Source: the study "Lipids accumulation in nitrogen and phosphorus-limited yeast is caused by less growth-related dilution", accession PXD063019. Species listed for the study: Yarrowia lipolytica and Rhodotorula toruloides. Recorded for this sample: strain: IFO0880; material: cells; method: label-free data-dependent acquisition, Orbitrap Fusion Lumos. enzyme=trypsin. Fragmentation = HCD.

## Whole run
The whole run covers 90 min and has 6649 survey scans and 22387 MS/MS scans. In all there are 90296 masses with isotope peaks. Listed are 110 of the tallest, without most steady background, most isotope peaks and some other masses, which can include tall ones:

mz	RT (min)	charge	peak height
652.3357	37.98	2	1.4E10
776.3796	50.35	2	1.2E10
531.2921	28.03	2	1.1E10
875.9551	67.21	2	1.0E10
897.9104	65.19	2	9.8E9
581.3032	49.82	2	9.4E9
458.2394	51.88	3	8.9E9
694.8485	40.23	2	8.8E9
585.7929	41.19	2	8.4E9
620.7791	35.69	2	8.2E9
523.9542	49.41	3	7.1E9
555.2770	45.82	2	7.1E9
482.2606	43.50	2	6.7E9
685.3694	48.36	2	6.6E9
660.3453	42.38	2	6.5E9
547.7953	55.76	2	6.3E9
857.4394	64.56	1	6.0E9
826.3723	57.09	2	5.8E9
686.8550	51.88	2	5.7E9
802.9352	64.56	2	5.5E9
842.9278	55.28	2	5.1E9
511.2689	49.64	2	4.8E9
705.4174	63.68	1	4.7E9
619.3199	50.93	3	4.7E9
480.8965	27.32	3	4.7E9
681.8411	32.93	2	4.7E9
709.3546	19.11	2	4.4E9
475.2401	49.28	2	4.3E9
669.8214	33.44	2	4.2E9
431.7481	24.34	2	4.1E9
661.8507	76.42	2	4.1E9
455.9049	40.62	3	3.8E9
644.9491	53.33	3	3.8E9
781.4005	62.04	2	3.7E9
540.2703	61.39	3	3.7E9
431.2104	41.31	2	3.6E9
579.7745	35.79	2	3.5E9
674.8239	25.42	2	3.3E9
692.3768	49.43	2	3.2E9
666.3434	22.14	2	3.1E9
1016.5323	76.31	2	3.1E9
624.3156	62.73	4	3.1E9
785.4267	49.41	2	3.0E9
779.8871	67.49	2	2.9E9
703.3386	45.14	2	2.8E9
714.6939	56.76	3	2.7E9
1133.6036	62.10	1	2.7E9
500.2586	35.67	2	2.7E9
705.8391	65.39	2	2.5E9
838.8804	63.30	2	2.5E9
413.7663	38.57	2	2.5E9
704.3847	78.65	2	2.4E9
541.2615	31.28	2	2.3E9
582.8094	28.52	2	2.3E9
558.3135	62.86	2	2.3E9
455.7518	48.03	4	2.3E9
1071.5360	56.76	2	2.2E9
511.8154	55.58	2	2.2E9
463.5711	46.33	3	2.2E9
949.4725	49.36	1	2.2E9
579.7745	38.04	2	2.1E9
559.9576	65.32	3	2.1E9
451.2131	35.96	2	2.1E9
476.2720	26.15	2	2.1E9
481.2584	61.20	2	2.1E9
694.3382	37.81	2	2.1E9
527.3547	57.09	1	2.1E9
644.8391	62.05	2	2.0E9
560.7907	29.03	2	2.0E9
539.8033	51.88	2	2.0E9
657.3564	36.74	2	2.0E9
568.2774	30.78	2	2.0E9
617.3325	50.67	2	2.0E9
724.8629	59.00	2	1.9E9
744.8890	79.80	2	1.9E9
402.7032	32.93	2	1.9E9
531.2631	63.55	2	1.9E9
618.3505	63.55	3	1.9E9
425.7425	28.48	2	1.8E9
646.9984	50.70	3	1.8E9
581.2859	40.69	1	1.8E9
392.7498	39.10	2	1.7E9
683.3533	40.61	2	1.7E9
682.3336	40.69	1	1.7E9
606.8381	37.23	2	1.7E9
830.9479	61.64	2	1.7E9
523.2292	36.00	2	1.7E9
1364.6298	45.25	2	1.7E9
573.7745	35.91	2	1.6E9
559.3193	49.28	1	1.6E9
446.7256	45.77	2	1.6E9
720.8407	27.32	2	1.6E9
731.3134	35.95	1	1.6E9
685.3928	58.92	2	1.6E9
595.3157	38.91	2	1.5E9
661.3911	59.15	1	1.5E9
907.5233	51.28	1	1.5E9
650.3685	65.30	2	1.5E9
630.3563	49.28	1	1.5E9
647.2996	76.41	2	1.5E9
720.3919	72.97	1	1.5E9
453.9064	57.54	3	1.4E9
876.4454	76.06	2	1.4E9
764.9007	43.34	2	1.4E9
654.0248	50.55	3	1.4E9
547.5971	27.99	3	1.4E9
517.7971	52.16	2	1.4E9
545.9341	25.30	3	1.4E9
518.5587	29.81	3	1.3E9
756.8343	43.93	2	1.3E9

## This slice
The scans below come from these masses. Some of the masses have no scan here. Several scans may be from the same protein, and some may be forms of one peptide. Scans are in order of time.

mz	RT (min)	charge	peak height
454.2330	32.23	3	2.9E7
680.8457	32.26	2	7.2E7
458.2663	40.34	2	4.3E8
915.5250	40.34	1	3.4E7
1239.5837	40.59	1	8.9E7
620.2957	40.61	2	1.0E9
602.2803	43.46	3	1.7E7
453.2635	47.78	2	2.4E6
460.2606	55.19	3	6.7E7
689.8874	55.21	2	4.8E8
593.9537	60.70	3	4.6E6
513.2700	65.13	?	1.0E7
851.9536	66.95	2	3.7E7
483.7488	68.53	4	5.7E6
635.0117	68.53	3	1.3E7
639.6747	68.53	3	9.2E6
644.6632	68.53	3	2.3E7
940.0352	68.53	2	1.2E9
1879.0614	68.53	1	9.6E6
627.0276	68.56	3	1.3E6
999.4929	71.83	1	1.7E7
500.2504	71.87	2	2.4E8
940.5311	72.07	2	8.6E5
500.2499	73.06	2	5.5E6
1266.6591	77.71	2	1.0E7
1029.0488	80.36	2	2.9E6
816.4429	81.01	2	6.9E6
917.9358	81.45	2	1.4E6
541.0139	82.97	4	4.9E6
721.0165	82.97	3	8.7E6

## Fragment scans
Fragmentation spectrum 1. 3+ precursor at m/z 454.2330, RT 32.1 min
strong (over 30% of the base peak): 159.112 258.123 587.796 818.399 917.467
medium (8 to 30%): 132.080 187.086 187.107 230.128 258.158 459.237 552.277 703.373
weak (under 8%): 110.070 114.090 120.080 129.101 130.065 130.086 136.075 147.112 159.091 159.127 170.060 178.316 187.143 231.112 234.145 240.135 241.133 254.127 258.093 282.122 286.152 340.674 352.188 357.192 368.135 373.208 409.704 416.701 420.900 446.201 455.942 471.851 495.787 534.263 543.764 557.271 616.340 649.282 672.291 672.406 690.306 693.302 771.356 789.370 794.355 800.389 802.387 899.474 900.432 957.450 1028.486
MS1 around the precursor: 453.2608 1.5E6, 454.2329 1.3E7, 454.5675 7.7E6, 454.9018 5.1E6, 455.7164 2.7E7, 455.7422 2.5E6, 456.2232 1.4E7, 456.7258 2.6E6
Matched peaks: 147.112 (y1); 373.208 (y3); 616.340 (y5); 703.373 (y6); 352.188 (y6++); 818.399 (y7); 409.704 (y7++); 917.467 (y8); 459.237 (y8++); 552.277 (y9++); 587.796 (y10++); 187.107 (b2); 129.101 (y1-H2O); 130.086 (y1-NH3); 800.389 (y7-H2O); 543.764 (y9-NH3++); 240.135 (b3-H2O); 534.263 (b10-H2O++); 159.112 (a2); 230.128 (internal AW-CO); 258.123 (internal AW); 258.158 (internal WV-CO); 286.152 (internal WV); 357.192 (internal VAW); 446.201 (internal DSSR); 159.091 (imm W)
Leading candidate: SVAWVDSSRPEK
How sure: 99%

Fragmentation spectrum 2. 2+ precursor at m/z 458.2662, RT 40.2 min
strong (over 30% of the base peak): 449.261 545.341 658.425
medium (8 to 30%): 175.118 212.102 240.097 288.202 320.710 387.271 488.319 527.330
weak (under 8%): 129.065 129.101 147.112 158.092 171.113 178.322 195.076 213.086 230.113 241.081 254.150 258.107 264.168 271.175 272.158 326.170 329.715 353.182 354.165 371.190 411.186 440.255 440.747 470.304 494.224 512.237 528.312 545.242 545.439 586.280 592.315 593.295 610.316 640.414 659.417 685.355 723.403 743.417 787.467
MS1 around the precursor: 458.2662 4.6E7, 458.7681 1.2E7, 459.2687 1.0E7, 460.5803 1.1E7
Matched peaks: 175.118 (y1); 288.202 (y2); 387.271 (y3); 488.319 (y4); 545.341 (y5); 658.425 (y6); 329.715 (y6++); 787.467 (y7); 258.107 (b2); 371.190 (b3); 158.092 (y1-NH3); 271.175 (y2-NH3); 470.304 (y4-H2O); 527.330 (y5-H2O); 528.312 (y5-NH3); 264.168 (y5-H2O++); 640.414 (y6-H2O); 320.710 (y6-H2O++); 240.097 (b2-H2O); 241.081 (b2-NH3); 353.182 (b3-H2O); 354.165 (b3-NH3); 411.186 (b4-NH3); 512.237 (b5-NH3); 610.316 (b6-H2O); 723.403 (b7-H2O); 230.113 (a2); 449.261 (p-H2O++); 171.113 (internal LG); 254.150 (internal LGT-H2O); 272.158 (internal LGT)
Leading candidate: QELGTVLR
How sure: 99%

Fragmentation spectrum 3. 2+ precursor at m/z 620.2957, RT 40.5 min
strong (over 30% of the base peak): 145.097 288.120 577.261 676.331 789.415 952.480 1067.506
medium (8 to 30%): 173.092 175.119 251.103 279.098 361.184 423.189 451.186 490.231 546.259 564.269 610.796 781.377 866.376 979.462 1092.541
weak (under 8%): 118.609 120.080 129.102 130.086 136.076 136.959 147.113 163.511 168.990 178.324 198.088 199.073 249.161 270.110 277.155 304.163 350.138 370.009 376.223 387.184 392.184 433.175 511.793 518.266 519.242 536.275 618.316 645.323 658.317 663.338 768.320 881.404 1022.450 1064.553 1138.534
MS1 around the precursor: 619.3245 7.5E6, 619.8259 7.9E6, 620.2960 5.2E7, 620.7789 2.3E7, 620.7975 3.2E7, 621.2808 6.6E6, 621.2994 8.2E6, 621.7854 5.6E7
Matched peaks: 175.119 (y1); 361.184 (y3); 490.231 (y4); 577.261 (y5); 676.331 (y6); 789.415 (y7); 952.480 (y8); 1067.506 (y9); 1138.534 (y10); 173.092 (b2); 288.120 (b3); 451.186 (b4); 564.269 (b5); 663.338 (b6); 658.317 (y6-H2O); 270.110 (b3-H2O); 433.175 (b4-H2O); 546.259 (b5-H2O); 645.323 (b6-H2O); 145.097 (a2); 423.189 (a4); 536.275 (a5); 249.161 (internal YL-CO); 251.103 (internal DY-CO); 277.155 (internal YL); 279.098 (internal DY); 350.138 (internal ADY); 376.223 (internal YLV); 392.184 (internal DYL); 136.076 (imm Y)
Leading candidate: TADYLVSEADR
How sure: 99%

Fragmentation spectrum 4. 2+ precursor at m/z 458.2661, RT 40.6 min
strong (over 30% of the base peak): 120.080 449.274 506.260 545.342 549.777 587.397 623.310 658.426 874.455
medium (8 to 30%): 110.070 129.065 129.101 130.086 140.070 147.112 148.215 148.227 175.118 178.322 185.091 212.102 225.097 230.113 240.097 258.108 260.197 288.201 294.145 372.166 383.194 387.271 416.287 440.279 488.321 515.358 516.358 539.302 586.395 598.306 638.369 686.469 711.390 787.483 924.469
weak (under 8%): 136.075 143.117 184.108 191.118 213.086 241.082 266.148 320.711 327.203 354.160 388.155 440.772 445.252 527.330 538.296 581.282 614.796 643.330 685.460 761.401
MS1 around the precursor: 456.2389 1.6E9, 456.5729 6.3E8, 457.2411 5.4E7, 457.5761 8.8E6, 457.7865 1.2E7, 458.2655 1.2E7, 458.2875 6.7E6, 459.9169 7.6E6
The same precursor as scan 2 and at about the same time. Recurring here: scan 2's b2, y1, y2, y3, y4, y5 and y6.
Matched peaks: 175.118 (y1); 288.201 (y2); 387.271 (y3); 488.321 (y4); 545.342 (y5); 658.426 (y6); 258.108 (b2); 527.330 (y5-H2O); 320.711 (y6-H2O++); 240.097 (b2-H2O); 241.082 (b2-NH3); 354.160 (b3-NH3); 230.113 (a2)
Leading candidate: QELGTVLR
How sure: 99%

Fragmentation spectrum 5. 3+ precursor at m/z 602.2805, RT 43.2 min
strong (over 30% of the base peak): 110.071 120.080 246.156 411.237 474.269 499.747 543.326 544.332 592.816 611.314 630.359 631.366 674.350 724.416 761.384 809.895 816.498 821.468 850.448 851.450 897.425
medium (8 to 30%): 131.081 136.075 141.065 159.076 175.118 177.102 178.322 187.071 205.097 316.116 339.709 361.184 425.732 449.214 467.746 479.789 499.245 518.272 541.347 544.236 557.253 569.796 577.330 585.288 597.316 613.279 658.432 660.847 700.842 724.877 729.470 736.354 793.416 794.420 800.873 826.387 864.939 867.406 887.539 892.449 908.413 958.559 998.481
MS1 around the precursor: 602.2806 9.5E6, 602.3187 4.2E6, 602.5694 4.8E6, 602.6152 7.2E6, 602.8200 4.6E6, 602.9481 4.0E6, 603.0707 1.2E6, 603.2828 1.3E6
Matched peaks: 175.118 (y1); 246.156 (y2); 361.184 (y3); 474.269 (y4); 674.350 (y6); 761.384 (y7); 908.413 (y8); 700.842 (y13++); 736.354 (y14++); 809.895 (y15++); 867.406 (y16++); 187.071 (b2); 613.279 (b6); 826.387 (b8); 897.425 (b9); 449.214 (b9++); 585.288 (y5-H2O); 800.873 (y15-H2O++); 557.253 (b11-H2O++); 159.076 (a2); 110.071 (imm H); 120.080 (imm F)
Leading candidate: ADFAAHVNAM[Oxidation]SAEIDAR
How sure: 99%

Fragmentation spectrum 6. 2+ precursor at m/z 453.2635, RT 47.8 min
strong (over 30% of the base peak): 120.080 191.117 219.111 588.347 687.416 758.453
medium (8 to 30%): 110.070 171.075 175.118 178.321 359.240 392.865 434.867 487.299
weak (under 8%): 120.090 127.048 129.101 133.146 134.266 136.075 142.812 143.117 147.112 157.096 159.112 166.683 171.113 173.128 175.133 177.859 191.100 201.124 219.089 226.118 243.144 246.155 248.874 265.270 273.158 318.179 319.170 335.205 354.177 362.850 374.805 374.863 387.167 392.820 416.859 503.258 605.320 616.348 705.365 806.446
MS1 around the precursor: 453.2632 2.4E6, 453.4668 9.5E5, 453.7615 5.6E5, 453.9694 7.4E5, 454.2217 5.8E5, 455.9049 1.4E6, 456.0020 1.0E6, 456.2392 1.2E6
Matched peaks: 175.118 (y1); 246.155 (y2); 359.240 (y3); 487.299 (y4); 588.347 (y5); 687.416 (y6); 758.453 (y7); 219.111 (b2); 318.179 (b3); 335.205 (y6-H2O++); 191.117 (a2); 143.117 (internal AV-CO); 171.113 (internal AV); 173.128 (internal VT-CO); 201.124 (internal VT); 120.080 (imm F)
Leading candidate: FAVTQLAR
How sure: 99%

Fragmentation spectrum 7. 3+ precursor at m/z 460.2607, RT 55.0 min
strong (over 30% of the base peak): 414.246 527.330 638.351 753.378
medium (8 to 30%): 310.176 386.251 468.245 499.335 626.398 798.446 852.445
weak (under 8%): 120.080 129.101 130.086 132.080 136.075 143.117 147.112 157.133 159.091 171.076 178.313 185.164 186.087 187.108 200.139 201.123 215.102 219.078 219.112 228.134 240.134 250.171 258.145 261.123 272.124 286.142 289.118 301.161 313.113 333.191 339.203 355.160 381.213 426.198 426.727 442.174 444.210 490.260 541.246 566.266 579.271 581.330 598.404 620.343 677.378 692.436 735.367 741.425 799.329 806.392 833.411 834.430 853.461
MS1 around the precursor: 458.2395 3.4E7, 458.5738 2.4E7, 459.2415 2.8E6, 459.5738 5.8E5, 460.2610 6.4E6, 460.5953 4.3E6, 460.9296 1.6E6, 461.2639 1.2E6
Matched peaks: 147.112 (y1); 310.176 (y2); 381.213 (y3); 468.245 (y4); 581.330 (y5); 638.351 (y6); 753.378 (y7); 852.445 (y8); 426.727 (y8++); 301.161 (b3); 414.246 (b4); 527.330 (b5); 626.398 (b6); 741.425 (b7); 798.446 (b8); 129.101 (y1-H2O); 130.086 (y1-NH3); 620.343 (y6-H2O); 735.367 (y7-H2O); 834.430 (y8-H2O); 386.251 (a4); 499.335 (a5); 598.404 (a6); 187.108 (internal VD-CO); 201.123 (internal SL); 215.102 (internal VD); 240.134 (internal GSL-H2O); 258.145 (internal GSL); 272.124 (internal VDG); 136.075 (imm Y)
Leading candidate: RGSLIVDGLSAYK
How sure: 99%

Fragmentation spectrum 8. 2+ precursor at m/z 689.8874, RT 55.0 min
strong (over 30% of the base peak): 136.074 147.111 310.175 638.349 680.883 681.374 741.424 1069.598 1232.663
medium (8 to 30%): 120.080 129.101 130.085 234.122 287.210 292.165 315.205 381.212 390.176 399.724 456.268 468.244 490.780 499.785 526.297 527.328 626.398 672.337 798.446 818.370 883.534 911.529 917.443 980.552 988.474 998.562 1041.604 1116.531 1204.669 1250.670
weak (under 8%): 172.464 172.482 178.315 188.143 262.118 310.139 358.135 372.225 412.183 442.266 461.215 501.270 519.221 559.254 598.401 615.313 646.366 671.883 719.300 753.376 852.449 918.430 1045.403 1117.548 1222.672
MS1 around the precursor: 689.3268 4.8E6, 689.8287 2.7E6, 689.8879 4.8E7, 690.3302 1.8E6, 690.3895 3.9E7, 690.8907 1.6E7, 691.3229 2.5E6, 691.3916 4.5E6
Same neutral mass as scan 7, in a different charge state and at about the same time. Shared peaks include that scan's b8, y1, y2, y3, y4, y6, y7 and y8.
Matched peaks: 147.111 (y1); 310.175 (y2); 381.212 (y3); 468.244 (y4); 638.349 (y6); 753.376 (y7); 852.449 (y8); 1222.672 (y12); 527.328 (b5); 626.398 (b6); 741.424 (b7); 798.446 (b8); 399.724 (b8++); 911.529 (b9); 456.268 (b9++); 998.562 (b10); 499.785 (b10++); 1069.598 (b11); 1232.663 (b12); 129.101 (y1-H2O); 130.085 (y1-NH3); 292.165 (y2-H2O); 980.552 (b10-H2O); 490.780 (b10-H2O++); 526.297 (b11-H2O++); 598.401 (a6); 883.534 (a9); 1041.604 (a11); 1204.669 (a12); 680.883 (p-H2O++); 681.374 (p-NH3++); 136.074 (imm Y)
Leading candidate: RGSLIVDGLSAYK
How sure: 99%
Looks chimeric with: NFQAVVEASGC[Nethylmaleimide]K, charge 2, m/z 689.33; its peaks: 262.118 (b2); 390.176 (b3); 461.215 (b4); 519.221 (y4); 719.300 (y6); 818.370 (y7); 917.443 (y8); 988.474 (y9); 1116.531 (y10)

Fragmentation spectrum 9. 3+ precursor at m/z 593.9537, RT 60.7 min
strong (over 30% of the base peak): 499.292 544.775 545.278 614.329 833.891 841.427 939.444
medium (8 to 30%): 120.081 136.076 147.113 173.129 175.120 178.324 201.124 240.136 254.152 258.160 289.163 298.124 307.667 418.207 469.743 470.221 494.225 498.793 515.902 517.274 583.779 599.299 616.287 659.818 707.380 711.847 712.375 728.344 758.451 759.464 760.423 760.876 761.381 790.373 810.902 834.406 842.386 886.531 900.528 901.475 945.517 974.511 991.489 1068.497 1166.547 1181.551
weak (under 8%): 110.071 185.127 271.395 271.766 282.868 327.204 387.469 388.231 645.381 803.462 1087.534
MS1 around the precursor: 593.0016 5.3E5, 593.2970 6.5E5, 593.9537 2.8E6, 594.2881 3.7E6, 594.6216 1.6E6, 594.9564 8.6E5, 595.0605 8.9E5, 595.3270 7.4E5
Matched peaks: 175.120 (y1); 289.163 (y2); 418.207 (y3); 517.274 (y4); 614.329 (y5); 307.667 (y5++); 842.386 (y6); 939.444 (y7); 470.221 (y7++); 1068.497 (y8); 1181.551 (y9); 659.818 (y10++); 790.373 (y12++); 833.891 (y13++); 201.124 (b2); 599.299 (b5); 712.375 (b6); 841.427 (b7); 469.743 (b8++); 1166.547 (b9); 583.779 (b9++); 173.129 (a2); 110.071 (imm H); 120.081 (imm F)
Leading candidate: LSNFHLEPC[Nethylmaleimide]PVENR
How sure: 99%

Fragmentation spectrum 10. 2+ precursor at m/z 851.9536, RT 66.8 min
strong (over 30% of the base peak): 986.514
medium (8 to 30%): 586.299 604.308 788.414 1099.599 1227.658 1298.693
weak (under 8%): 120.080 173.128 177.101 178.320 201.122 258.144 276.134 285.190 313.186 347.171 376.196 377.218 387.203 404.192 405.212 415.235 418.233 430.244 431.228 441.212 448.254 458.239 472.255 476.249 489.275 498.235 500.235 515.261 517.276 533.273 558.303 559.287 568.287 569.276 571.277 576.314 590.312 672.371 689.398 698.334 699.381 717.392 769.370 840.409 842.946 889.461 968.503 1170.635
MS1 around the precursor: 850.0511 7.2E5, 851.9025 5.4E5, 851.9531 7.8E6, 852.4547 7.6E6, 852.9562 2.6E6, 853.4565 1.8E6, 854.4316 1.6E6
Matched peaks: 418.233 (y4); 590.312 (y6); 788.414 (y8); 889.461 (y9); 986.514 (y10); 1099.599 (y11); 1170.635 (y12); 1227.658 (y13); 1298.693 (y14); 201.122 (b2); 258.144 (b3); 405.212 (b4); 476.249 (b5); 533.273 (b6); 604.308 (b7); 717.392 (b8); 968.503 (y10-H2O); 387.203 (b4-H2O); 458.239 (b5-H2O); 515.261 (b6-H2O); 586.299 (b7-H2O); 699.381 (b8-H2O); 173.128 (a2); 377.218 (a4); 448.254 (a5); 576.314 (a7); 689.398 (a8); 842.946 (p-H2O++); 276.134 (internal GFA); 313.186 (internal AGAI); 347.171 (internal FAGA); 500.235 (internal PTTAE); 120.080 (imm F)
Leading candidate: SLGFAGAIPTPTTAEAAK
How sure: 99%

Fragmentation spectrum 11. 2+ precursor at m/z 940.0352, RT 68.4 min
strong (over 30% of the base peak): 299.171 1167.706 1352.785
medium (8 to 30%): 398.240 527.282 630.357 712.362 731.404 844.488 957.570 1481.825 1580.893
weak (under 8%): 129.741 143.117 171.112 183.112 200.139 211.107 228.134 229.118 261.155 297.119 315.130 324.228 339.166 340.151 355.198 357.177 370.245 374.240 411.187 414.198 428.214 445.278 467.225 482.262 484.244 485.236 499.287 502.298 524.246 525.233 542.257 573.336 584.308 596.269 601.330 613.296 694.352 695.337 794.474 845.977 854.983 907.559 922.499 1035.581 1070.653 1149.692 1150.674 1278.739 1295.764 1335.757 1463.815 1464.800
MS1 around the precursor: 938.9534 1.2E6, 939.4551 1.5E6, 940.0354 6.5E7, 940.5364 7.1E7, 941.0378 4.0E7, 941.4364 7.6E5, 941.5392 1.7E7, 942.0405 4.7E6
Matched peaks: 261.155 (y2); 374.240 (y3); 445.278 (y4); 502.298 (y5); 573.336 (y6); 630.357 (y7); 731.404 (y8); 844.488 (y9); 957.570 (y10); 1070.653 (y11); 1167.706 (y12); 1295.764 (y13); 1352.785 (y14); 1481.825 (y15); 1580.893 (y16); 854.983 (y17++); 171.112 (b2); 299.171 (b3); 398.240 (b4); 527.282 (b5); 584.308 (b6); 712.362 (b7); 922.499 (b9); 1035.581 (b10); 1149.692 (y12-H2O); 1150.674 (y12-NH3); 1278.739 (y13-NH3); 1335.757 (y14-NH3); 1463.815 (y15-H2O); 1464.800 (y15-NH3); 845.977 (y17-H2O++); 694.352 (b7-H2O); 695.337 (b7-NH3); 143.117 (a2); 370.245 (a4); 499.287 (a5); 200.139 (internal VQ-CO); 211.107 (internal VE-H2O); 228.134 (internal VQ); 229.118 (internal VE); 297.119 (internal EGQ-H2O); 315.130 (internal EGQ); 324.228 (internal PII); 339.166 (internal QVE-H2O); 357.177 (internal QVE); 414.198 (internal QVEG)
Leading candidate: AVQVEGQPIILTGAGALNK
How sure: 99%

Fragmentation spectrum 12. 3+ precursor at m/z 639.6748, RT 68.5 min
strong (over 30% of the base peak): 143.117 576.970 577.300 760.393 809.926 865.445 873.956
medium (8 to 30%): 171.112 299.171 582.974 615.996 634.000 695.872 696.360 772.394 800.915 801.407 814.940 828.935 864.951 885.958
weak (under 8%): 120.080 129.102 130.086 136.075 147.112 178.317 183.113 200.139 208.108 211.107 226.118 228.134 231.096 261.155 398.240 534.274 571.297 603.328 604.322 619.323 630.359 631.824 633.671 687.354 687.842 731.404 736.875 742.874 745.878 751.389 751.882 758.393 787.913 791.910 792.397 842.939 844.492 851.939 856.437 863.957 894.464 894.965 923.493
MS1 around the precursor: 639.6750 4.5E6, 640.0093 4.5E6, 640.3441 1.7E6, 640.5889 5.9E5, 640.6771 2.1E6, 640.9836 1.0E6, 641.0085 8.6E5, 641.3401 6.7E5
Matched peaks: -
Leading candidate: no peptide assigned

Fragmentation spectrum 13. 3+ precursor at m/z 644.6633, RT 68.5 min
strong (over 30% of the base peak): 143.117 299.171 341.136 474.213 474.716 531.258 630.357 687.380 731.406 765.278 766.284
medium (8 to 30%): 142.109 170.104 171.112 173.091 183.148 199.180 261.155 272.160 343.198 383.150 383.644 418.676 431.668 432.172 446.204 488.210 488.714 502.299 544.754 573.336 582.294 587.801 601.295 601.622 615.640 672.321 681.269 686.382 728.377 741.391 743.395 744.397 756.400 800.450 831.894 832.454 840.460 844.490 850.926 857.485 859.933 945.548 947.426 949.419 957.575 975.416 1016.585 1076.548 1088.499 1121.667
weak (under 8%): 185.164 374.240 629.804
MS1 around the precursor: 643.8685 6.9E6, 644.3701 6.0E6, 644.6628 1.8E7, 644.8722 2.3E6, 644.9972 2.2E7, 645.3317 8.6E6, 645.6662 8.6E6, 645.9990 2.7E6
Compared with scan 11, the neutral mass is about 52.91 Da heavier. The peaks in common include scan 11's y2, y3, y5, y6, y7, y8, y9 and y10. Shifted by that mass: that scan's b7 to 765.278, b9 to 975.416, b10 to 1088.499.
Matched peaks: 261.155 (y2); 374.240 (y3); 502.299 (y5); 573.336 (y6); 630.357 (y7); 731.406 (y8); 844.490 (y9); 957.575 (y10); 171.112 (b2); 299.171 (b3); 765.278 (b7); 975.416 (b9); 1088.499 (b10); 143.117 (a2); 272.160 (internal LTG); 343.198 (internal LTGA)
Leading candidate: AVQVEGQPIILTGAGALNK and an iron(III) ion in place of three protons (+52.911 Da), position not fixed by the fragments
How sure: 90%

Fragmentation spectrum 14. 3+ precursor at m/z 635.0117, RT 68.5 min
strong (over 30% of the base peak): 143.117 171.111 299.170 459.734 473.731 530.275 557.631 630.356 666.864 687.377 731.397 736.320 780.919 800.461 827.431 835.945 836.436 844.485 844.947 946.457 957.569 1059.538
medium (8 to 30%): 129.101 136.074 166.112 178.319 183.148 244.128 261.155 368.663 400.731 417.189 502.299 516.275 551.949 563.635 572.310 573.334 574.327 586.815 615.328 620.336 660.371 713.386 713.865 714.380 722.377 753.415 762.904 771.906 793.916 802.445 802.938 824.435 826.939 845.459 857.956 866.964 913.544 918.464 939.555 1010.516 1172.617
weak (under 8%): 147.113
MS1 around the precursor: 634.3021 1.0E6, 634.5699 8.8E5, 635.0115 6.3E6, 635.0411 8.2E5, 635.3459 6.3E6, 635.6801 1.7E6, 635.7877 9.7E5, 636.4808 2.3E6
Against scan 11, this peptide measures about 23.96 Da heavier. Recurring here: that scan's b3, y2, y5, y6, y7, y8, y9 and y10. Shifted by that mass, divided by the ion's charge: that scan's b7 to 736.320, b9 to 946.457, b10 to 1059.538, y17++ to 866.964.
Matched peaks: 147.113 (y1); 261.155 (y2); 502.299 (y5); 573.334 (y6); 630.356 (y7); 731.397 (y8); 844.485 (y9); 957.569 (y10); 802.938 (y16++); 866.964 (y17++); 171.111 (b2); 299.170 (b3); 736.320 (b7); 946.457 (b9); 1059.538 (b10); 1172.617 (b11); 129.101 (y1-H2O); 244.128 (y2-NH3); 713.386 (y8-H2O); 714.380 (y8-NH3); 939.555 (y10-H2O); 857.956 (y17-H2O++); 143.117 (a2); 918.464 (a9)
Leading candidate: AVQVEGQPIILTGAGALNK plus an aluminium ion in place of three protons (+23.958 Da), site not determined
How sure: 90%

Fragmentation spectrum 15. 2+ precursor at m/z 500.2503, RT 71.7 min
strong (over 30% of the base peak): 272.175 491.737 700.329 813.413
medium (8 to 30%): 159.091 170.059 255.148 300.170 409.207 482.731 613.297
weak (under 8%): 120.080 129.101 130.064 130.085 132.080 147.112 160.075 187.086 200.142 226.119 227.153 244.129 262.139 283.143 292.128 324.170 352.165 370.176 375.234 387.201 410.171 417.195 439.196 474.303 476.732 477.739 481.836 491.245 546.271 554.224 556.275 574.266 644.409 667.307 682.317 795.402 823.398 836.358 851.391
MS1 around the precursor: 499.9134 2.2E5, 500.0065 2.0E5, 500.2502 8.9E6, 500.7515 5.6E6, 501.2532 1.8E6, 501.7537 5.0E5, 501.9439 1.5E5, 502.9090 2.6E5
Matched peaks: 147.112 (y1); 262.139 (y2); 409.207 (y3); 556.275 (y4); 613.297 (y5); 700.329 (y6); 813.413 (y7); 300.170 (b2); 387.201 (b3); 129.101 (y1-H2O); 130.085 (y1-NH3); 244.129 (y2-H2O); 682.317 (y6-H2O); 795.402 (y7-H2O); 272.175 (a2); 491.245 (p-H2O++); 491.737 (p-NH3++); 292.128 (internal SGF); 352.165 (internal GFF); 410.171 (internal FFD); 439.196 (internal SGFF); 120.080 (imm F); 159.091 (imm W)
Leading candidate: WLSGFFDK
How sure: 99%

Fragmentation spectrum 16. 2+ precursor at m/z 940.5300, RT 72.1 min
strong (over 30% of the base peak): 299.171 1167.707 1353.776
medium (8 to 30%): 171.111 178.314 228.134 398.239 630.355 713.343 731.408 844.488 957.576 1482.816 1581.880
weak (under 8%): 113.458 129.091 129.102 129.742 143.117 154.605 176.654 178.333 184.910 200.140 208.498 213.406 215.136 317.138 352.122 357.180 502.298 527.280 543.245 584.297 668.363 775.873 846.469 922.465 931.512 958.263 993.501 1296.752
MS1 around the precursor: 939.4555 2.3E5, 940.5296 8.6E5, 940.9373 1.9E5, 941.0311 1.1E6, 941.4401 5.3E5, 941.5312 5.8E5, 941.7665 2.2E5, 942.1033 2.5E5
Relative to scan 11, the neutral mass is about 0.99 Da heavier. Shared peaks include that scan's b5, b6, y5, y7, y8, y9, y10 and y12. Shifted by that mass: scan 11's b7 to 713.343, y13 to 1296.752, y14 to 1353.776, y15 to 1482.816, y16 to 1581.880.
Matched peaks: 502.298 (y5); 630.355 (y7); 731.408 (y8); 844.488 (y9); 957.576 (y10); 1167.707 (y12); 1296.752 (y13); 1353.776 (y14); 1482.816 (y15); 1581.880 (y16); 171.111 (b2); 299.171 (b3); 398.239 (b4); 527.280 (b5); 584.297 (b6); 713.343 (b7); 129.102 (y1-H2O); 846.469 (y17-H2O++); 143.117 (a2); 931.512 (p-H2O++); 200.140 (internal VQ-CO); 215.136 (internal LT); 228.134 (internal VQ)
Leading candidate: AVQVEGQ[Deamidated]PIILTGAGALNK
How sure: 99%

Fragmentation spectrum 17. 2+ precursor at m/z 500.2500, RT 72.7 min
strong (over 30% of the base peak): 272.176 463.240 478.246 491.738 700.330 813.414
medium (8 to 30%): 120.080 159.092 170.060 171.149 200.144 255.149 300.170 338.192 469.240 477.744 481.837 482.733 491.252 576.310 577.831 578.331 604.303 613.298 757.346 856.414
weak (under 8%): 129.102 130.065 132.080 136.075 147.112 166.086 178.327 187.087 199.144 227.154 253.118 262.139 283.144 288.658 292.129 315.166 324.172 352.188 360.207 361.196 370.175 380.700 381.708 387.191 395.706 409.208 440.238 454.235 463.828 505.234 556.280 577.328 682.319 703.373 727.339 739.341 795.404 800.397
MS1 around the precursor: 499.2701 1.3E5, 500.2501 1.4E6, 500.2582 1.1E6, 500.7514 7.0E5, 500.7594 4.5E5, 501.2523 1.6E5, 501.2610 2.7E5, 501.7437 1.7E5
Same precursor as scan 15. Shared peaks include scan 15's b2, y1, y2, y3, y4, y5, y6 and y7.
Matched peaks: 147.112 (y1); 262.139 (y2); 409.208 (y3); 556.280 (y4); 613.298 (y5); 700.330 (y6); 813.414 (y7); 300.170 (b2); 129.102 (y1-H2O); 682.319 (y6-H2O); 795.404 (y7-H2O); 272.176 (a2); 491.738 (p-NH3++); 292.129 (internal SGF); 120.080 (imm F); 159.092 (imm W)
Leading candidate: WLSGFFDK
How sure: 99%

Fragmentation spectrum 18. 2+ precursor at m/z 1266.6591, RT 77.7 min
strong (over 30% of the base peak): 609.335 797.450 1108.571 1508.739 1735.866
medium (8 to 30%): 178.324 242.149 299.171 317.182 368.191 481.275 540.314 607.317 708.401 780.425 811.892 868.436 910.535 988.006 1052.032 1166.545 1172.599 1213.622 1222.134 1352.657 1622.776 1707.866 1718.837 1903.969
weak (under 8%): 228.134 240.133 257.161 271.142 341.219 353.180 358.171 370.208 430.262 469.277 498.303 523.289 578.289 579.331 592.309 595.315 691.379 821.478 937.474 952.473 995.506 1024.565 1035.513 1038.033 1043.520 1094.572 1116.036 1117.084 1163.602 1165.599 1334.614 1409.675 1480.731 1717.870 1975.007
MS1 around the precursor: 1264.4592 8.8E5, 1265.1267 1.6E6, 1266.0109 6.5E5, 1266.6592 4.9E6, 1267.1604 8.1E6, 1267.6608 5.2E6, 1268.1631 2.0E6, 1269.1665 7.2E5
Matched peaks: 317.182 (y3); 430.262 (y4); 797.450 (y8); 910.535 (y9); 1024.565 (y10); 242.149 (b2); 341.219 (b3); 607.317 (b5); 1035.513 (b9); 1166.545 (b10); 1352.657 (b12); 1409.675 (b13); 1508.739 (b14); 1622.776 (b15); 811.892 (b15++); 1735.866 (b16); 868.436 (b16++); 1903.969 (b18); 952.473 (b18++); 1975.007 (b19); 988.006 (b19++); 1052.032 (b20++); 1108.571 (b21++); 1172.599 (b22++); 1222.134 (b23++); 299.171 (y3-H2O); 780.425 (y8-NH3); 1717.870 (b16-H2O); 1718.837 (b16-NH3); 1043.520 (b20-NH3++); 1163.602 (b22-H2O++); 1213.622 (b23-NH3++); 1707.866 (a16); 228.134 (internal QV); 240.133 (internal PAA); 271.142 (internal GVN); 358.171 (internal SGVN); 368.191 (internal PAAQ); 370.208 (internal QLQ); 469.277 (internal QLQV); 481.275 (internal PAAQL); 609.335 (internal PAAQLQ)
Leading candidate: LQVEHPTTEMVSGVNLPAAQLQVA
How sure: 99%

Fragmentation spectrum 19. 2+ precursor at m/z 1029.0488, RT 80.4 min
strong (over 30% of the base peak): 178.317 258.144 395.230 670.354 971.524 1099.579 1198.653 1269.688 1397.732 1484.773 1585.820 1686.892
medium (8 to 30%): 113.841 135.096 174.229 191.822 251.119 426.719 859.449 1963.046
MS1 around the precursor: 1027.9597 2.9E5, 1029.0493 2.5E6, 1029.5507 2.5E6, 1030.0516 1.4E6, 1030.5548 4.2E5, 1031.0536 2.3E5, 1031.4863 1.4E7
Matched peaks: 395.230 (y3); 670.354 (y6); 971.524 (y9); 1099.579 (y10); 1198.653 (y11); 1269.688 (y12); 1397.732 (y13); 1484.773 (y14); 1585.820 (y15); 1686.892 (y16); 258.144 (b3); 859.449 (b9)
Leading candidate: SLGLTTSQAVQTTVFGATFK
How sure: 99%

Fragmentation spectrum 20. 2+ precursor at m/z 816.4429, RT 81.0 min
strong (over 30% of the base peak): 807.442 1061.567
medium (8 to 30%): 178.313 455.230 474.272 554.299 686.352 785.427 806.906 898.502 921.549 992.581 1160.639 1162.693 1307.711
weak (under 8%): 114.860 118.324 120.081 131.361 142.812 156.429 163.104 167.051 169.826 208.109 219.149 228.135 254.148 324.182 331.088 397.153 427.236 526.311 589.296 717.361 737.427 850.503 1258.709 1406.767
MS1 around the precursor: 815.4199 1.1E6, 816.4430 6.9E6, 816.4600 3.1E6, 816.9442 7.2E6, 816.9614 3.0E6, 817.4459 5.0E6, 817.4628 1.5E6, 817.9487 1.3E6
Matched peaks: 474.272 (y4); 589.296 (y5); 686.352 (y6); 785.427 (y7); 898.502 (y8); 1061.567 (y9); 1160.639 (y10); 1307.711 (y11); 1406.767 (y12); 208.109 (b2-H2O); 455.230 (b4-NH3); 554.299 (b5-NH3); 717.361 (b6-NH3); 807.442 (p-H2O++); 120.081 (imm F)
Leading candidate: QPVFVYIVPN[Deamidated]GELR
How sure: 99%

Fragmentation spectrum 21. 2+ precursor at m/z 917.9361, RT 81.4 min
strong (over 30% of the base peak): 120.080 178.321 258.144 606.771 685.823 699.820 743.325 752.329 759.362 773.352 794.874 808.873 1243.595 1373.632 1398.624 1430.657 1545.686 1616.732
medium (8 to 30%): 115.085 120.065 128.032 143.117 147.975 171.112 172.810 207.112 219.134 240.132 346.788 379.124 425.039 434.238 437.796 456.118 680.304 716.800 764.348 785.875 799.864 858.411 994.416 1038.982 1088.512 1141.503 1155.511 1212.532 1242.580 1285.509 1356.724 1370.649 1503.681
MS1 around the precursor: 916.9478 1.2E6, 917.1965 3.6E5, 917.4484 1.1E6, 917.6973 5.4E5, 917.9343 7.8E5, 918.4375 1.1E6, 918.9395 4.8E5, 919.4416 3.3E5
Matched peaks: 120.065 (y1); 219.134 (y2); 1373.632 (y11); 1430.657 (y12); 171.112 (b2); 258.144 (b3); 1088.512 (b10); 1398.624 (b12); 699.820 (b12++); 1545.686 (b13); 773.352 (b13++); 1616.732 (b14); 808.873 (b14++); 858.411 (b15++); 240.132 (b3-H2O); 764.348 (b13-H2O++); 799.864 (b14-H2O++); 143.117 (a2); 120.080 (imm F)
Leading candidate: IGSFGPEEDRYFFAVT
How sure: 99%

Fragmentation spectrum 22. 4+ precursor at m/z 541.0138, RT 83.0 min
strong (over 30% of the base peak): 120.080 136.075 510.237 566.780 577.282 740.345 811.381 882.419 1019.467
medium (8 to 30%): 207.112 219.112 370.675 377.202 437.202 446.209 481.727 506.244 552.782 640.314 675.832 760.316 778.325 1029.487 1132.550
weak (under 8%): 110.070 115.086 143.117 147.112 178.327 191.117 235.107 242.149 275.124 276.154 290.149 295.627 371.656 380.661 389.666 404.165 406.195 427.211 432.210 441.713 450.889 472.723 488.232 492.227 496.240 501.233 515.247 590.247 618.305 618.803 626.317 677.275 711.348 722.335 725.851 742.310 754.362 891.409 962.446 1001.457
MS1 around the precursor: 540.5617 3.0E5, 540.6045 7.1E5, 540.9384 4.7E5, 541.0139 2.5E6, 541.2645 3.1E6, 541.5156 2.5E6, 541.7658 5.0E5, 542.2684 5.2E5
Matched peaks: 147.112 (y1); 276.154 (y2); 377.202 (y3); 506.244 (y4); 577.282 (y5); 740.345 (y6); 370.675 (y6++); 811.381 (y7); 406.195 (y7++); 882.419 (y8); 441.713 (y8++); 1029.487 (y9); 515.247 (y9++); 275.124 (b2); 404.165 (b3); 590.247 (b4); 295.627 (b4++); 677.275 (b5); 778.325 (b6); 389.666 (b6++); 891.409 (b7); 446.209 (b7++); 962.446 (b8); 481.727 (b8++); 1019.467 (b9); 510.237 (b9++); 1132.550 (b10); 566.780 (b10++); 640.314 (b11++); 427.211 (b11+++); 675.832 (b12++); 450.889 (b12+++); 711.348 (b13++); 488.232 (y4-H2O); 722.335 (y6-H2O); 760.316 (b6-H2O); 380.661 (b6-H2O++); 437.202 (b7-H2O++); 472.723 (b8-H2O++); 1001.457 (b9-H2O); 501.233 (b9-H2O++); 191.117 (internal FA-CO); 207.112 (internal AY-CO); 219.112 (internal FA); 235.107 (internal AY); 242.149 (internal LAG); 290.149 (internal FAA); 110.070 (imm H); 120.080 (imm F); 136.075 (imm Y)
Leading candidate: HHEWSTLAGIFAAYAETEK
How sure: 99%

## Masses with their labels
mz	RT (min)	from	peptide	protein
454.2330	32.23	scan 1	SVAWVDSSRPEK	Acetyl-CoA carboxylase (A0A0K3C6V6)
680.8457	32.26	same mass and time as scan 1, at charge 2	SVAWVDSSRPEK	Acetyl-CoA carboxylase (A0A0K3C6V6)
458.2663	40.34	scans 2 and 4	QELGTVLR	Acetyl-CoA carboxylase (A0A0K3C6V6)
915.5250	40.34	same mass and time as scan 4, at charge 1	QELGTVLR	Acetyl-CoA carboxylase (A0A0K3C6V6)
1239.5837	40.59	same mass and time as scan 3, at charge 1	TADYLVSEADR	Acetyl-CoA carboxylase (A0A0K3C6V6)
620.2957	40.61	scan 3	TADYLVSEADR	Acetyl-CoA carboxylase (A0A0K3C6V6)
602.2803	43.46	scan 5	ADFAAHVNAM[Oxidation]SAEIDAR	Acetyl-CoA carboxylase (A0A0K3C6V6)
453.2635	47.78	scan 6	FAVTQLAR	Acetyl-CoA carboxylase (A0A0K3C6V6)
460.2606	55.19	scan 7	RGSLIVDGLSAYK	Acetyl-CoA carboxylase (A0A0K3C6V6)
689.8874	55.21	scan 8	RGSLIVDGLSAYK	Acetyl-CoA carboxylase (A0A0K3C6V6)
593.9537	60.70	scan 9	LSNFHLEPC[Nethylmaleimide]PVENR	Acetyl-CoA carboxylase (A0A0K3C6V6)
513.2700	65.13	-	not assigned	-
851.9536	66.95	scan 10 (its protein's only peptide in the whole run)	SLGFAGAIPTPTTAEAAK	BY PROTMAP: gi|472583394|gb|EMS21037.1| DASH complex, subunit Spc34 [Rhodosporidium toruloides NP11] gi|647401729|emb|CDR48084.1| RHTO0S16e00936g1_1 [Rhodosporidium toruloides] (A0A0K3C6G2) (rests on one peptide)
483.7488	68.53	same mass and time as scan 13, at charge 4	AVQVEGQPIILTGAGALNK and an iron(III) ion in place of three protons (+52.911 Da), position not fixed by the fragments	Acetyl-CoA carboxylase (A0A0K3C6V6)
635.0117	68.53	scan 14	AVQVEGQPIILTGAGALNK with an aluminium ion in place of three protons (+23.958 Da); the site is not settled	Acetyl-CoA carboxylase (A0A0K3C6V6)
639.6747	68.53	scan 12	not assigned	-
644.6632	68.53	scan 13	AVQVEGQPIILTGAGALNK with an iron(III) ion in place of three protons (+52.911 Da); the site is not settled	Acetyl-CoA carboxylase (A0A0K3C6V6)
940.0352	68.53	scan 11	AVQVEGQPIILTGAGALNK	Acetyl-CoA carboxylase (A0A0K3C6V6)
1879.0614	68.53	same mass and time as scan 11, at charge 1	AVQVEGQPIILTGAGALNK	Acetyl-CoA carboxylase (A0A0K3C6V6)
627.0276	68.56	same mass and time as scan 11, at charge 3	AVQVEGQPIILTGAGALNK	Acetyl-CoA carboxylase (A0A0K3C6V6)
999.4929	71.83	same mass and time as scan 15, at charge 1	WLSGFFDK	Acetyl-CoA carboxylase (A0A0K3C6V6)
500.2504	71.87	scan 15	WLSGFFDK	Acetyl-CoA carboxylase (A0A0K3C6V6)
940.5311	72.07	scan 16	AVQVEGQ[Deamidated]PIILTGAGALNK	Acetyl-CoA carboxylase (A0A0K3C6V6)
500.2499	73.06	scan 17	WLSGFFDK	Acetyl-CoA carboxylase (A0A0K3C6V6)
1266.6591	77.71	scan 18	LQVEHPTTEMVSGVNLPAAQLQVA	Acetyl-CoA carboxylase (A0A0K3C6V6)
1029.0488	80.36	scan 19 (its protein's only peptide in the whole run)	SLGLTTSQAVQTTVFGATFK	Mitochondrial pyruvate carrier (A0A1D8N9H0) (rests on one peptide)
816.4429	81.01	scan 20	QPVFVYIVPN[Deamidated]GELR	Acetyl-CoA carboxylase (A0A0K3C6V6)
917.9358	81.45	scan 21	IGSFGPEEDRYFFAVT	Acetyl-CoA carboxylase (A0A0K3C6V6)
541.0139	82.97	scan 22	HHEWSTLAGIFAAYAETEK	Acetyl-CoA carboxylase (A0A0K3C6V6)
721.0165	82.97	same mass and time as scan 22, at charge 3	HHEWSTLAGIFAAYAETEK	Acetyl-CoA carboxylase (A0A0K3C6V6)

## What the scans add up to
- Scans 1, 2, 3, 4, 5, 6, 7, 8, 9, 11, 13, 14, 15, 16, 17, 18, 20, 21 and 22: 13 peptides of Acetyl-CoA carboxylase (FGENESH: predicted gene_1.238, A0A0K3C6V6). These scans cover residues 384-407, 920-938, 1189-1196, 1241-1257, 1307-1320, 1355-1365, 1594-1613, 1641-1652, 1746-1764, 1858-1865 and 1971-1997 of its 2233 residues.